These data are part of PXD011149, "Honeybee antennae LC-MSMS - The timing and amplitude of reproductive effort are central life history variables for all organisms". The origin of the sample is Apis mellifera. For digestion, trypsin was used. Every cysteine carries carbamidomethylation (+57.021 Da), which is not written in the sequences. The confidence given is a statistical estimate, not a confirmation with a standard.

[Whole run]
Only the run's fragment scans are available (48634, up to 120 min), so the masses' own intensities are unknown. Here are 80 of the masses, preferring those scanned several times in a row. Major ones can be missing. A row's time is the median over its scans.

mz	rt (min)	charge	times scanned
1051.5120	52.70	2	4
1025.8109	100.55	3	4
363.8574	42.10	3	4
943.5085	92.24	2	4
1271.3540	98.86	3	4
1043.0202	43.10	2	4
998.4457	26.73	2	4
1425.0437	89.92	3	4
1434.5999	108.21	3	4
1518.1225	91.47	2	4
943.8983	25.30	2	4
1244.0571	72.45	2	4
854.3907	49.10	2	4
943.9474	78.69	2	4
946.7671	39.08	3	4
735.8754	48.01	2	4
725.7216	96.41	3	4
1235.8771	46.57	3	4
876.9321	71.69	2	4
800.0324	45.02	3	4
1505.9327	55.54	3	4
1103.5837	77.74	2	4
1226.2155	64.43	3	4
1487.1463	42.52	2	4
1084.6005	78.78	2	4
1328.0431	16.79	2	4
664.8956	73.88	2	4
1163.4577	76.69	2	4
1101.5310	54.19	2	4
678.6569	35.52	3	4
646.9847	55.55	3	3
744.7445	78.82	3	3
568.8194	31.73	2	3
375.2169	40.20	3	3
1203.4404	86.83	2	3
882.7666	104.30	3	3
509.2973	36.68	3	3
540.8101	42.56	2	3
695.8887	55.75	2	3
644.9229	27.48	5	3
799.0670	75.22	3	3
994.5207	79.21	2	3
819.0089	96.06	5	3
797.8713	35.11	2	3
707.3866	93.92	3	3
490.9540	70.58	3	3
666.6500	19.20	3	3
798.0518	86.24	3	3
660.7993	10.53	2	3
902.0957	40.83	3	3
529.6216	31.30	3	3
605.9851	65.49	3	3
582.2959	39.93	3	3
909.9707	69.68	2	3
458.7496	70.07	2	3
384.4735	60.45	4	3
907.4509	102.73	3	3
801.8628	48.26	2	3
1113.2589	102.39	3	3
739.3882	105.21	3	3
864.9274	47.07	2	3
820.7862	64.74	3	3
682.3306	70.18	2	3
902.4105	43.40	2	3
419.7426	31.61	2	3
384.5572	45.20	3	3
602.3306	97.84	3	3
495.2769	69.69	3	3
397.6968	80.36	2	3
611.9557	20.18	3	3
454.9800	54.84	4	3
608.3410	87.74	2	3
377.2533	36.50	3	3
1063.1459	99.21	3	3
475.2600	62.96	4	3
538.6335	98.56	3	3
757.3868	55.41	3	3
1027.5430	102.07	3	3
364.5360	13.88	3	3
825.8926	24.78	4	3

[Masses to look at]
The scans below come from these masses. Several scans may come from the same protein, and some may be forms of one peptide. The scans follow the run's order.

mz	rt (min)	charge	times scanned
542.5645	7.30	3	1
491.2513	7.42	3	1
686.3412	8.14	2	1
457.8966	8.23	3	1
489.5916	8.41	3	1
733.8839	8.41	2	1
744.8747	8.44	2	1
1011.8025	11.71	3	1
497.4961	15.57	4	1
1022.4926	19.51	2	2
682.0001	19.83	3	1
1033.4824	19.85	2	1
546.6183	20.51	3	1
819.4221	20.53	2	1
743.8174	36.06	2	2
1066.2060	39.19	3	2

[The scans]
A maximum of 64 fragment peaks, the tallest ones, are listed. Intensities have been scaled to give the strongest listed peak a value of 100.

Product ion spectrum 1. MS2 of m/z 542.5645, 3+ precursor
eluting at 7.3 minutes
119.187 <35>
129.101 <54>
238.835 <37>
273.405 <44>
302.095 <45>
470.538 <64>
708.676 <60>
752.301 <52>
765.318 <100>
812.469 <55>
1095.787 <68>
Explained peaks:
765.318 → y7+
129.101 → y1-H2O+
Match: KEDEANSSGSESEEK (weak, 60%)
Source protein: Neurofilament heavy polypeptide (LOC725960, A0A7M7FZR7), if the peptide is right

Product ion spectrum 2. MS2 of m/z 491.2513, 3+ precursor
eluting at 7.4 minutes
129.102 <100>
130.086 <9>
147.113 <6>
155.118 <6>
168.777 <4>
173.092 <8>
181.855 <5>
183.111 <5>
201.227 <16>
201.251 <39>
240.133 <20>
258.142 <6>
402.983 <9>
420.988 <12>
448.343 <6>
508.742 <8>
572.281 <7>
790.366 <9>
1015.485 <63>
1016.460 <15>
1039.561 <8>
Explained peaks:
147.113 → y1+
790.366 → y6+
1015.485 → y8+
572.281 → y9++
129.102 → y1-H2O+
130.086 → y1-NH3+
258.142 → y2-H2O+
183.111 → b2-NH3+
Match: KAEKPQEEQQEK (strong, 90%)
Source protein: Neurofilament heavy polypeptide (LOC725960, A0A7M7FZR7)

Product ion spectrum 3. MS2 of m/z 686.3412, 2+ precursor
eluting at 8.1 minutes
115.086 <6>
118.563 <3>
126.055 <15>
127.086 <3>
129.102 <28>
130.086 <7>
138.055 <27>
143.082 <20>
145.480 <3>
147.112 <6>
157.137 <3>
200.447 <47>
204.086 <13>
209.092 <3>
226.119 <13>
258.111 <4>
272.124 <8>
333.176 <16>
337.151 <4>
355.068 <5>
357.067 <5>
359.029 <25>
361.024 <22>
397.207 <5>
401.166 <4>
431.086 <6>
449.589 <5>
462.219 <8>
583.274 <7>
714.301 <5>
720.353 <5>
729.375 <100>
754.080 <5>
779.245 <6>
Explained peaks:
147.112 → y1+
333.176 → y3+
462.219 → y4+
729.375 → y7+
143.082 → b2+
272.124 → b3+
401.166 → b4+
129.102 → y1-H2O+
130.086 → y1-NH3+
115.086 → a2+
397.207 → PAVE internal
583.274 → PAVEGE internal
Match: AAEENKPAVEGEK (very strong, 99%)
Source protein: Neurofilament heavy polypeptide (LOC725960, A0A7M7FZR7)

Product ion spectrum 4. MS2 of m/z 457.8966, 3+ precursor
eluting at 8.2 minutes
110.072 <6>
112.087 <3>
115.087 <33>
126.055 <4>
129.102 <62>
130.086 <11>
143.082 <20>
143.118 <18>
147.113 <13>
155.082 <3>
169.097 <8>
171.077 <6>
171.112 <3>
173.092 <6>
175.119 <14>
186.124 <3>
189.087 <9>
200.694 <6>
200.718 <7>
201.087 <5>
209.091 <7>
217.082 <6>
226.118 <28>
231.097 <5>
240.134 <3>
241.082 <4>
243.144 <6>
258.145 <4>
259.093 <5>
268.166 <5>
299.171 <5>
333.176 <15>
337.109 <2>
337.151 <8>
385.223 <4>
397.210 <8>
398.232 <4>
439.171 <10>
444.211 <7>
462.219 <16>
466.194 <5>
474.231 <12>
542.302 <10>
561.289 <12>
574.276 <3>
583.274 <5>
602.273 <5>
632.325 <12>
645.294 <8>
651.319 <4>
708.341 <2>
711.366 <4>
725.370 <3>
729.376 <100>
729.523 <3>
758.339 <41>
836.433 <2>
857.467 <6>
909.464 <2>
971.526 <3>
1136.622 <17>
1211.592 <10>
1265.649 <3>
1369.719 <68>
Same neutral mass as scan 3, at another charge and at about the same time. The peaks in common include scan 3's b2+, y1+, y3+, y4+ and y7+.
Explained peaks:
147.113 → y1+
333.176 → y3+
462.219 → y4+
561.289 → y5+
632.325 → y6+
729.376 → y7+
857.467 → y8+
971.526 → y9+
143.082 → b2+
129.102 → y1-H2O+
130.086 → y1-NH3+
258.145 → y2-H2O+
444.211 → y4-H2O+
711.366 → y7-H2O+
1211.592 → y11-H2O+
115.087 → a2+
268.166 → PAV internal
397.210 → PAVE internal
583.274 → PAVEGE internal
Match: AAEENKPAVEGEK (very strong, 99%)
Source protein: Neurofilament heavy polypeptide (LOC725960, A0A7M7FZR7)

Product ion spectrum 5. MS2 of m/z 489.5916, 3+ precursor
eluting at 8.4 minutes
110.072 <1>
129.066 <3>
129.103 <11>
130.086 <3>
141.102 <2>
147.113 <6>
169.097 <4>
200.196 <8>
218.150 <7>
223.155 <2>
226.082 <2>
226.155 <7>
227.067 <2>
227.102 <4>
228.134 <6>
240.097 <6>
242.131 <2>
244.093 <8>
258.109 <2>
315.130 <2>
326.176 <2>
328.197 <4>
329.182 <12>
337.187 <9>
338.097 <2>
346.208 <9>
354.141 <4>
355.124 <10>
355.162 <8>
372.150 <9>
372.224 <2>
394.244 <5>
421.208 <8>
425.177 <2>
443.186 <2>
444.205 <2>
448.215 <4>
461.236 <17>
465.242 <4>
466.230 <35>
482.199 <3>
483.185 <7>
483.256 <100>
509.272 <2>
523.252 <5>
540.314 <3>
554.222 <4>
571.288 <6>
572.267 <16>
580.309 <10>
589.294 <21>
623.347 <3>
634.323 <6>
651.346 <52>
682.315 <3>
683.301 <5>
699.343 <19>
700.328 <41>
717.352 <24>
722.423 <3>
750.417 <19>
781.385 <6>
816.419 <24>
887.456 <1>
Explained peaks:
147.113 → y1+
218.150 → y2+
346.208 → y3+
461.236 → y4+
589.294 → y5+
717.352 → y6+
816.419 → y7+
887.456 → y8+
226.155 → b2+
483.256 → b4+
242.131 → b4++
580.309 → b5+
651.346 → b6+
326.176 → b6++
750.417 → b7+
129.103 → y1-H2O+
130.086 → y1-NH3+
328.197 → y3-H2O+
329.182 → y3-NH3+
444.205 → y4-NH3+
571.288 → y5-H2O+
572.267 → y5-NH3+
699.343 → y6-H2O+
700.328 → y6-NH3+
337.187 → b3-H2O+
169.097 → b3-H2O++
465.242 → b4-H2O+
466.230 → b4-NH3+
634.323 → b6-NH3+
623.347 → a6+
722.423 → a7+
227.102 → PE internal
228.134 → VQ internal
240.097 → EQ-H2O internal
244.093 → QD internal
258.109 → EQ internal
315.130 → DQA internal
355.162 → PEQ internal
372.150 → QQD internal
443.186 → QDQA internal
523.252 → PEQPA internal
Match: KPEQPAVQQDQAK (very strong, 99%)
Source protein: Neurofilament heavy polypeptide (LOC725960, A0A7M7FZR7)

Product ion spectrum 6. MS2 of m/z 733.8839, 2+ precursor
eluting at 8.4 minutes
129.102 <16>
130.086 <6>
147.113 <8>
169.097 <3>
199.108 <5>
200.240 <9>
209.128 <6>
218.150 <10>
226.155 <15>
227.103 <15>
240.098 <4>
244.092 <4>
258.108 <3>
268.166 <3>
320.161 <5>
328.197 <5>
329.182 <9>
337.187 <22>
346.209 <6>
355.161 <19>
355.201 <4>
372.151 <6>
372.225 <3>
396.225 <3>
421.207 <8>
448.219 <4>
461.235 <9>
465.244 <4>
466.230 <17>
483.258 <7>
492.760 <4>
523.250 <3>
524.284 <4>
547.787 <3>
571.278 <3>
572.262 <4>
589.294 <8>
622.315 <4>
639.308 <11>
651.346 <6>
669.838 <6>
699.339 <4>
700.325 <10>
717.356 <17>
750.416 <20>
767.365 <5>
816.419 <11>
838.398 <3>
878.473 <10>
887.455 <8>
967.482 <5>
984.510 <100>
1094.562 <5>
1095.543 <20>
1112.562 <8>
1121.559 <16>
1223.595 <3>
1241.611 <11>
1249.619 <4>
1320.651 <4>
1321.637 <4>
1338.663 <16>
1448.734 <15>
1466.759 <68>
Same neutral mass as scan 5, at another charge and at about the same time. The peaks in common include scan 5's y1+, y2+, y3+, y4+, y5+, y6+, y7+ and y8+.
Explained peaks:
147.113 → y1+
218.150 → y2+
346.209 → y3+
461.235 → y4+
589.294 → y5+
717.356 → y6+
816.419 → y7+
887.455 → y8+
984.510 → y9+
492.760 → y9++
1112.562 → y10+
1241.611 → y11+
1338.663 → y12+
669.838 → y12++
226.155 → b2+
355.201 → b3+
483.258 → b4+
651.346 → b6+
750.416 → b7+
878.473 → b8+
1121.559 → b10+
1249.619 → b11+
1320.651 → b12+
129.102 → y1-H2O+
130.086 → y1-NH3+
328.197 → y3-H2O+
329.182 → y3-NH3+
571.278 → y5-H2O+
572.262 → y5-NH3+
699.339 → y6-H2O+
700.325 → y6-NH3+
967.482 → y9-NH3+
1094.562 → y10-H2O+
1095.543 → y10-NH3+
547.787 → y10-H2O++
1223.595 → y11-H2O+
1321.637 → y12-NH3+
209.128 → b2-NH3+
337.187 → b3-H2O+
465.244 → b4-H2O+
466.230 → b4-NH3+
1466.759 → precursor+
169.097 → PA internal
199.108 → PE-CO internal
227.103 → PE internal
240.098 → EQ-H2O internal
244.092 → QD internal
258.108 → EQ internal
268.166 → PAV internal
355.161 → PEQ internal
372.151 → QQD internal
396.225 → QPAV internal
523.250 → PEQPA internal
524.284 → PAVQQ internal
622.315 → PEQPAV internal
639.308 → PAVQQD internal
Match: KPEQPAVQQDQAK (very strong, 99%)
Source protein: Neurofilament heavy polypeptide (LOC725960, A0A7M7FZR7)

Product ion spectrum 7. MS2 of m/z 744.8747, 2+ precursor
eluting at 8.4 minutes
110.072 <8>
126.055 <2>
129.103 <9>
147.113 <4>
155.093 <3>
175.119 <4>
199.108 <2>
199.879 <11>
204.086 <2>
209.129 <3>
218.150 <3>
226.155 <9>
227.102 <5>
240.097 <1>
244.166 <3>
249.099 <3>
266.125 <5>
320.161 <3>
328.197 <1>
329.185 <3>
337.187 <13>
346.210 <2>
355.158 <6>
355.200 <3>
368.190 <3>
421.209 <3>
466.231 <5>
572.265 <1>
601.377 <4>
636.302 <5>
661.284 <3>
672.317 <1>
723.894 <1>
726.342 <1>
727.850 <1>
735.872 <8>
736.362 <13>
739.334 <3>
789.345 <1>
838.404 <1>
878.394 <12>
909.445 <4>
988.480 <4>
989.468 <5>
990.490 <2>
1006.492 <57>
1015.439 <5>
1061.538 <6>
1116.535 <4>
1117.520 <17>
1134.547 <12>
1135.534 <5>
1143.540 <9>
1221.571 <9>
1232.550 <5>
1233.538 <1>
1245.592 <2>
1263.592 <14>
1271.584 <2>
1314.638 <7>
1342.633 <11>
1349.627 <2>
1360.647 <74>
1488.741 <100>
Against scan 6, the neutral mass is about 21.98 Da heavier. Recurring here: that scan's b2+, b3+, y1+, y2+ and y3+. Moved by the same mass: scan 6's b10+ to 1143.540, b11+ to 1271.584, b12+ to 1342.633, y6+ to 739.334, y7+ to 838.404.
Explained peaks:
147.113 → y1+
218.150 → y2+
346.210 → y3+
739.334 → y6+
838.404 → y7+
909.445 → y8+
1006.492 → y9+
1134.547 → y10+
1263.592 → y11+
1360.647 → y12+
226.155 → b2+
355.200 → b3+
1143.540 → b10+
1271.584 → b11+
636.302 → b11++
1342.633 → b12+
129.103 → y1-H2O+
328.197 → y3-H2O+
329.185 → y3-NH3+
988.480 → y9-H2O+
989.468 → y9-NH3+
1116.535 → y10-H2O+
1117.520 → y10-NH3+
1245.592 → y11-H2O+
672.317 → y12-NH3++
209.129 → b2-NH3+
337.187 → b3-H2O+
466.231 → b4-NH3+
1314.638 → a12+
735.872 → precursor-H2O++
736.362 → precursor-NH3++
1488.741 → precursor+
199.108 → PE-CO internal
227.102 → PE internal
355.158 → PEQ internal
Match: KPEQPAVQQDQAK, carrying a sodium ion in place of a proton (+21.982 Da) at an undetermined site (strong, 90%)
Source protein: Neurofilament heavy polypeptide (LOC725960, A0A7M7FZR7)

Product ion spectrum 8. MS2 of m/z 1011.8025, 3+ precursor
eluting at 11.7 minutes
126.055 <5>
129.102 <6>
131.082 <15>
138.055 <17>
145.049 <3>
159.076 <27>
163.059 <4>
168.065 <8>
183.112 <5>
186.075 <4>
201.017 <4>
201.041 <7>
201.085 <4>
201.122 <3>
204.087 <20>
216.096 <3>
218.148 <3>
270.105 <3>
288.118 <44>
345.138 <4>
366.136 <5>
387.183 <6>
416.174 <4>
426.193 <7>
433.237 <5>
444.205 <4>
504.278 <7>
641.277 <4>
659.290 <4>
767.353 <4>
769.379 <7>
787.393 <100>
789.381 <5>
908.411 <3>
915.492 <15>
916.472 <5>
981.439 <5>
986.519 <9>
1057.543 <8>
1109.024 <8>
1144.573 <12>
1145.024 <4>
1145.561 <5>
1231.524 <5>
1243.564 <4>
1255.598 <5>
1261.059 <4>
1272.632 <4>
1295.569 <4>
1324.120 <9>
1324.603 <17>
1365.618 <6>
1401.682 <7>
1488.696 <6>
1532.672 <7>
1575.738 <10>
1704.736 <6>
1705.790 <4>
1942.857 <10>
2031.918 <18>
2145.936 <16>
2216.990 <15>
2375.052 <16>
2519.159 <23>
Explained peaks:
218.148 → y2+
433.237 → y4+
504.278 → y5+
787.393 → y8+
915.492 → y9+
986.519 → y10+
1057.543 → y11+
1144.573 → y12+
1272.632 → y13+
1401.682 → y14+
1488.696 → y15+
1575.738 → y16+
2031.918 → y20+
2216.990 → y22+
1109.024 → y22++
2375.052 → y24+
2519.159 → y26+
1295.569 → y27++
1324.120 → y28++
159.076 → b2+
288.118 → b3+
387.183 → b4+
444.205 → b5+
659.290 → b8+
129.102 → y1-H2O+
201.122 → y2-NH3+
769.379 → y8-H2O+
1255.598 → y13-NH3+
908.411 → y18-NH3++
1942.857 → y19-H2O+
270.105 → b3-H2O+
426.193 → b5-H2O+
641.277 → b8-H2O+
131.082 → a2+
201.085 → AE internal
216.096 → QS internal
345.138 → QES internal
416.174 → EQSA internal
Match: SAEVGAGSSAANAQQESSEQSAAKPGEASQAK (very strong, 99%)
Source protein: Neurofilament heavy polypeptide (LOC725960, A0A7M7FZR7)

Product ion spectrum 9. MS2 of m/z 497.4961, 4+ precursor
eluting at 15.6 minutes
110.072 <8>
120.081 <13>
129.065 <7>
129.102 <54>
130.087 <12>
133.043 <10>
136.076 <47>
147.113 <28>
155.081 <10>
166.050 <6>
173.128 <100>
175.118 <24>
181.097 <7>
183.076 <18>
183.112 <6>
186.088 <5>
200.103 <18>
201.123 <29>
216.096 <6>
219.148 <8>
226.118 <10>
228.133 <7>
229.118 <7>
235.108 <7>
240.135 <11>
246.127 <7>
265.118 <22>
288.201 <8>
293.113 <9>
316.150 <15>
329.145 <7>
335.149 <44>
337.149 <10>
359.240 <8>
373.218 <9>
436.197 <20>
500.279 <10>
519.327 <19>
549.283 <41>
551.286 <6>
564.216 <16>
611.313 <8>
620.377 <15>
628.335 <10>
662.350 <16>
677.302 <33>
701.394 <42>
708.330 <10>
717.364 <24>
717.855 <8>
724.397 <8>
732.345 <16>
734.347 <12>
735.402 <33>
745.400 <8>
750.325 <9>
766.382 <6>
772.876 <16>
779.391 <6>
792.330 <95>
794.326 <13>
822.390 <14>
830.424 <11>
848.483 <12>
Explained peaks:
147.113 → y1+
717.364 → y12++
200.103 → b2+
329.145 → b3+
129.102 → y1-H2O+
130.087 → y1-NH3+
551.286 → y9-H2O++
772.876 → y13-NH3++
183.076 → b2-NH3+
Match: AQEPQGQEEKKEEESLK (strong, 90%)
Source protein: Neurofilament heavy polypeptide (LOC725960, A0A7M7FZR7)

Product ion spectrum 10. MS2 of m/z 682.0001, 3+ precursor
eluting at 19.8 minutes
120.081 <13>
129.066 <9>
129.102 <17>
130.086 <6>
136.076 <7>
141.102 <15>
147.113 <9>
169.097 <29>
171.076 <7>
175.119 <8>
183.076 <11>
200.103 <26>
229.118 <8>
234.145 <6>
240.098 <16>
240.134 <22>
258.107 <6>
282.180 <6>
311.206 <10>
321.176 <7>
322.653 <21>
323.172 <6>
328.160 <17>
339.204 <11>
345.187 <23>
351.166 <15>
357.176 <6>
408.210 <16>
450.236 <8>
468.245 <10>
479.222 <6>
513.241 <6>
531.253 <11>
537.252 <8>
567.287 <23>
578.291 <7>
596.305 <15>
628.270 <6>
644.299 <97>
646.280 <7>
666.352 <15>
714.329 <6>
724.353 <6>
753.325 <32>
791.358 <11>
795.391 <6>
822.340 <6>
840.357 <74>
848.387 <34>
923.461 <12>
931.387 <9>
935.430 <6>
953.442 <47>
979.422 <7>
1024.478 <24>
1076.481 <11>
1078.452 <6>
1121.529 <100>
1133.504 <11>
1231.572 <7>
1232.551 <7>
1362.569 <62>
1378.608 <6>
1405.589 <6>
Explained peaks:
147.113 → y1+
234.145 → y2+
321.176 → y3+
408.210 → y4+
537.252 → y5+
753.325 → y7+
840.357 → y8+
953.442 → y9+
1024.478 → y10+
1121.529 → y11+
200.103 → b2+
328.160 → b3+
567.287 → b6+
666.352 → b7+
795.391 → b8+
923.461 → b9+
129.102 → y1-H2O+
130.086 → y1-NH3+
822.340 → y8-H2O+
935.430 → y9-H2O+
1231.572 → y12-H2O+
1232.551 → y12-NH3+
183.076 → b2-NH3+
479.222 → b5-NH3+
141.102 → PA-CO internal
169.097 → PA internal
229.118 → VE internal
240.098 → EQ-H2O internal
240.134 → PAA internal
258.107 → EQ internal
282.180 → PAL internal
339.204 → PAAV internal
357.176 → VEQ internal
468.245 → PAAVE internal
596.305 → PAAVEQ internal
Match: AQQPAAVEQPALSSEESSSK (very strong, 99%)
Source protein: Neurofilament heavy polypeptide (LOC725960, A0A7M7FZR7)

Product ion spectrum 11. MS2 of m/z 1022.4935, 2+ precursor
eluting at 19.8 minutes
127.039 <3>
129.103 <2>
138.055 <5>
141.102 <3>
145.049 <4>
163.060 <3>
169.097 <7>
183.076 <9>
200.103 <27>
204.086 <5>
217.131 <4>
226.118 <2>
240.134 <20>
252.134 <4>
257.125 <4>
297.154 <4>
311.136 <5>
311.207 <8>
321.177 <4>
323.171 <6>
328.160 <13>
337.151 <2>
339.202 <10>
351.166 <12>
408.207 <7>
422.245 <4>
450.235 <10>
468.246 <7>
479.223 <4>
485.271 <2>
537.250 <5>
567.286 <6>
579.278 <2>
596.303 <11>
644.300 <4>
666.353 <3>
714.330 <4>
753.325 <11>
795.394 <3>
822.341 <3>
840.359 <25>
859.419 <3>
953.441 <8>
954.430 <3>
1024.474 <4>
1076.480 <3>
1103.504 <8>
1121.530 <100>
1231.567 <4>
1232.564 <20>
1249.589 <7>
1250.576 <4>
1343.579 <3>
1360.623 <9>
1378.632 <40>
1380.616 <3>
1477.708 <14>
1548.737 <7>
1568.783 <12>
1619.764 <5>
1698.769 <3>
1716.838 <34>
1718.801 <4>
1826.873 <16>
Same neutral mass as scan 10, at another charge and at about the same time. Shared peaks include that scan's y3+, y4+, y5+, y7+, y8+, y9+, y10+ and y11+.
Explained peaks:
321.177 → y3+
408.207 → y4+
537.250 → y5+
753.325 → y7+
840.359 → y8+
953.441 → y9+
1024.474 → y10+
1121.530 → y11+
1249.589 → y12+
1378.632 → y13+
1477.708 → y14+
1548.737 → y15+
1619.764 → y16+
1716.838 → y17+
200.103 → b2+
328.160 → b3+
567.286 → b6+
666.353 → b7+
795.394 → b8+
129.103 → y1-H2O+
822.341 → y8-H2O+
1103.504 → y11-H2O+
1231.567 → y12-H2O+
1232.564 → y12-NH3+
1360.623 → y13-H2O+
1826.873 → y18-H2O+
183.076 → b2-NH3+
311.136 → b3-NH3+
479.223 → b5-NH3+
141.102 → PA-CO internal
169.097 → PA internal
226.118 → QP internal
240.134 → PAA internal
257.125 → QQ internal
297.154 → QPA internal
339.202 → PAAV internal
468.246 → PAAVE internal
596.303 → PAAVEQ internal
Match: AQQPAAVEQPALSSEESSSK (very strong, 99%)
Source protein: Neurofilament heavy polypeptide (LOC725960, A0A7M7FZR7)

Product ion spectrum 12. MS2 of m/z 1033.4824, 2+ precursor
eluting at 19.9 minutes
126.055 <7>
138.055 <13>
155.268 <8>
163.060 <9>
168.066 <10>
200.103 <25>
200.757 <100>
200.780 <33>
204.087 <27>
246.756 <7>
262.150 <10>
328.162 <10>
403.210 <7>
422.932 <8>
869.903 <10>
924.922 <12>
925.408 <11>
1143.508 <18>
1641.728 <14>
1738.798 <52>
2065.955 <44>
Explained peaks:
1143.508 → y11+
1641.728 → y16+
1738.798 → y17+
869.903 → y17++
200.103 → b2+
328.162 → b3+
924.922 → y18-H2O++
925.408 → y18-NH3++
2065.955 → precursor+
Match: AQQPAAVEQPALSSEESSSK + a sodium ion in place of a proton (+21.982 Da) (site open) (weak, 40%)
Source protein: Neurofilament heavy polypeptide (LOC725960, A0A7M7FZR7), if the peptide is right

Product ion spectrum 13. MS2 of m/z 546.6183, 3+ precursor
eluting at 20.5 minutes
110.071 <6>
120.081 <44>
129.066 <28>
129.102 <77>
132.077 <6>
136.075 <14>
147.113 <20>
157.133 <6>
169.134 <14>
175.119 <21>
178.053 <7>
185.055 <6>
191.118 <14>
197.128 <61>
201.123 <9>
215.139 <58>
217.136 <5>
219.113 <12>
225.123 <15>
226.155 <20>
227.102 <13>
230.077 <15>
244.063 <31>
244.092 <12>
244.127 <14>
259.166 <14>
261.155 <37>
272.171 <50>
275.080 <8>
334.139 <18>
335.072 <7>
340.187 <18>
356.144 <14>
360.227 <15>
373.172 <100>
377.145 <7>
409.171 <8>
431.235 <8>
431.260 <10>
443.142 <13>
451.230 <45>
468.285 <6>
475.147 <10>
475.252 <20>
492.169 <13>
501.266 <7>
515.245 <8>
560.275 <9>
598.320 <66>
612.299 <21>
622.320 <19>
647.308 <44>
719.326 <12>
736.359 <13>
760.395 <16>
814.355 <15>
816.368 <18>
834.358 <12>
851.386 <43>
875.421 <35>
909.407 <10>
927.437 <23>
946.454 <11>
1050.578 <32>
Explained peaks:
373.172 → y3+
501.266 → y4+
598.320 → y5+
1050.578 → y9+
129.066 → b2+
244.092 → b3+
814.355 → b8+
927.437 → b9+
356.144 → y3-NH3+
340.187 → PEL internal
Match: AGDESKPELLPKPQE (very strong, 99%)
Source protein: Neurofilament heavy polypeptide (LOC725960, A0A7M7FZR7)

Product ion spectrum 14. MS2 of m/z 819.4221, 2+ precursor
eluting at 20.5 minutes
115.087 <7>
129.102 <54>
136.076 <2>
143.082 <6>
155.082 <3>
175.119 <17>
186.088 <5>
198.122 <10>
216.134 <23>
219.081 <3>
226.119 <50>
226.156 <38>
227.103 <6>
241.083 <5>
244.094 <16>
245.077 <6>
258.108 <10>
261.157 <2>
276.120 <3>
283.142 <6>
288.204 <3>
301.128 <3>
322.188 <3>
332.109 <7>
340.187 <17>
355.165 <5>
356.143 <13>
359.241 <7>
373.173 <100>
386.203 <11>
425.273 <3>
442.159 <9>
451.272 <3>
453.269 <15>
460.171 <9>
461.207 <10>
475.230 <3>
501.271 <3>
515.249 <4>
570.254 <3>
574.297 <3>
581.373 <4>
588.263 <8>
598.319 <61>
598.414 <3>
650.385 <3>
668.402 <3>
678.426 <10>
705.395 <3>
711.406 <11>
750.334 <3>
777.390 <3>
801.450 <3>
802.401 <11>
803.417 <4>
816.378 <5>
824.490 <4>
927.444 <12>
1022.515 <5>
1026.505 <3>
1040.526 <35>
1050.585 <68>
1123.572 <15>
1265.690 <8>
Same neutral mass as scan 13, in a different charge state and at about the same time. Shared peaks include scan 13's b3+, b9+, y3+, y4+, y5+ and y9+.
Explained peaks:
276.120 → y2+
373.173 → y3+
501.271 → y4+
598.319 → y5+
711.406 → y6+
824.490 → y7+
1050.585 → y9+
244.094 → b3+
460.171 → b5+
588.263 → b6+
927.444 → b9+
1040.526 → b10+
258.108 → y2-H2O+
355.165 → y3-H2O+
356.143 → y3-NH3+
442.159 → b5-H2O+
570.254 → b6-H2O+
1022.515 → b10-H2O+
198.122 → PQ-CO internal
216.134 → SK internal
226.119 → PQ internal
226.156 → KP internal
227.103 → PE internal
245.077 → DE internal
332.109 → DES internal
340.187 → PEL internal
453.269 → PELL internal
Match: AGDESKPELLPKPQE (very strong, 99%)
Source protein: Neurofilament heavy polypeptide (LOC725960, A0A7M7FZR7)

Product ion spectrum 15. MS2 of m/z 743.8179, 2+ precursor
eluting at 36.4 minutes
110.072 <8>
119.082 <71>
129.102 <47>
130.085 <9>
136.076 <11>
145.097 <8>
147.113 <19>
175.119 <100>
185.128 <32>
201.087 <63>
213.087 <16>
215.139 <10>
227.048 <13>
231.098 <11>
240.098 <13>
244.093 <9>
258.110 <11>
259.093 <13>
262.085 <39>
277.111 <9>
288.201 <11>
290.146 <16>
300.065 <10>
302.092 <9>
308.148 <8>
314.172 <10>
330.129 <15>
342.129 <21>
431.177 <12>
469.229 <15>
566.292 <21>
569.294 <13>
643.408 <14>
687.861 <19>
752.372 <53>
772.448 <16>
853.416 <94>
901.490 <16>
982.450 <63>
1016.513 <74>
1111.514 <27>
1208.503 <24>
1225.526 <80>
Explained peaks:
175.119 → y1+
290.146 → y2+
566.292 → y4+
752.372 → y5+
853.416 → y6+
982.450 → y7+
1111.514 → y8+
1225.526 → y9+
262.085 → b2+
1208.503 → y9-NH3+
213.087 → ET-H2O internal
231.098 → ET internal
244.093 → NE internal
259.093 → EE internal
136.076 → Imm-Y
Match: TCNEETWYIDR (very strong, 99%)
Source protein: Uncharacterized protein LOC100577430 (LOC100577430, A0A7M7SRN1)

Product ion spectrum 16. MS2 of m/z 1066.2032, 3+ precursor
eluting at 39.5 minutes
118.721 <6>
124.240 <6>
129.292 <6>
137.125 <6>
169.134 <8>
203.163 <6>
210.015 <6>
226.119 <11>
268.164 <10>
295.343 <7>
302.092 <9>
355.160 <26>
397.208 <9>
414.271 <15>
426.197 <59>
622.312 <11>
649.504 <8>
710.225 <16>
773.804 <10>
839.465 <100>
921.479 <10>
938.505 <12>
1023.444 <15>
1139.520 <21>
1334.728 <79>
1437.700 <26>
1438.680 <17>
Explained peaks:
414.271 → y4+
839.465 → y8+
1334.728 → y13+
1139.520 → b11+
1437.700 → b14+
921.479 → y18-NH3++
1023.444 → b10-NH3+
226.119 → PQ internal
268.164 → AVP internal
355.160 → PQE internal
397.208 → EAPV internal
426.197 → PQEA internal
Match: QAASESHETVVQAVPQEAPVAEVPAEQPVAK (weak, 60%)
Source protein: Neurofilament heavy polypeptide (LOC725960, A0A7M7FZR7), if the peptide is right

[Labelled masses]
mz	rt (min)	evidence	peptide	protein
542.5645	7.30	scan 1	KEDEANSSGSESEEK (uncertain)	Neurofilament heavy polypeptide (A0A7M7FZR7), if the peptide is right
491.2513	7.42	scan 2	KAEKPQEEQQEK	Neurofilament heavy polypeptide (A0A7M7FZR7)
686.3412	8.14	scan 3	AAEENKPAVEGEK	Neurofilament heavy polypeptide (A0A7M7FZR7)
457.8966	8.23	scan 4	AAEENKPAVEGEK	Neurofilament heavy polypeptide (A0A7M7FZR7)
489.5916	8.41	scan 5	KPEQPAVQQDQAK	Neurofilament heavy polypeptide (A0A7M7FZR7)
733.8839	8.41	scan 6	KPEQPAVQQDQAK	Neurofilament heavy polypeptide (A0A7M7FZR7)
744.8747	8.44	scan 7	KPEQPAVQQDQAK plus a sodium ion in place of a proton (+21.982 Da), site not determined	Neurofilament heavy polypeptide (A0A7M7FZR7)
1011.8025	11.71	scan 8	SAEVGAGSSAANAQQESSEQSAAKPGEASQAK	Neurofilament heavy polypeptide (A0A7M7FZR7)
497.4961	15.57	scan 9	AQEPQGQEEKKEEESLK	Neurofilament heavy polypeptide (A0A7M7FZR7)
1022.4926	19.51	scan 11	AQQPAAVEQPALSSEESSSK	Neurofilament heavy polypeptide (A0A7M7FZR7)
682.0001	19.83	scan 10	AQQPAAVEQPALSSEESSSK	Neurofilament heavy polypeptide (A0A7M7FZR7)
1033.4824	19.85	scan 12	AQQPAAVEQPALSSEESSSK with a sodium ion in place of a proton (+21.982 Da); the site is not settled (only a guess)	Neurofilament heavy polypeptide (A0A7M7FZR7), if the peptide is right
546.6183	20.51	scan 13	AGDESKPELLPKPQE	Neurofilament heavy polypeptide (A0A7M7FZR7)
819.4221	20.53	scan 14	AGDESKPELLPKPQE	Neurofilament heavy polypeptide (A0A7M7FZR7)
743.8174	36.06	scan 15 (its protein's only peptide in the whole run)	TCNEETWYIDR	Uncharacterized protein LOC100577430 (A0A7M7SRN1) (rests on one peptide)
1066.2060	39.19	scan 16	QAASESHETVVQAVPQEAPVAEVPAEQPVAK (uncertain)	Neurofilament heavy polypeptide (A0A7M7FZR7), if the peptide is right

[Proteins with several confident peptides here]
- Scans 2, 3, 4, 5, 6, 7, 8, 9, 10, 11, 13 and 14: 7 peptides of Neurofilament heavy polypeptide (LOC725960, A0A7M7FZR7). These scans cover residues 153-169, 263-274, 296-341, 371-402 and 474-488 of its 491 residues. Scans 1, 12 and 16 may belong here too.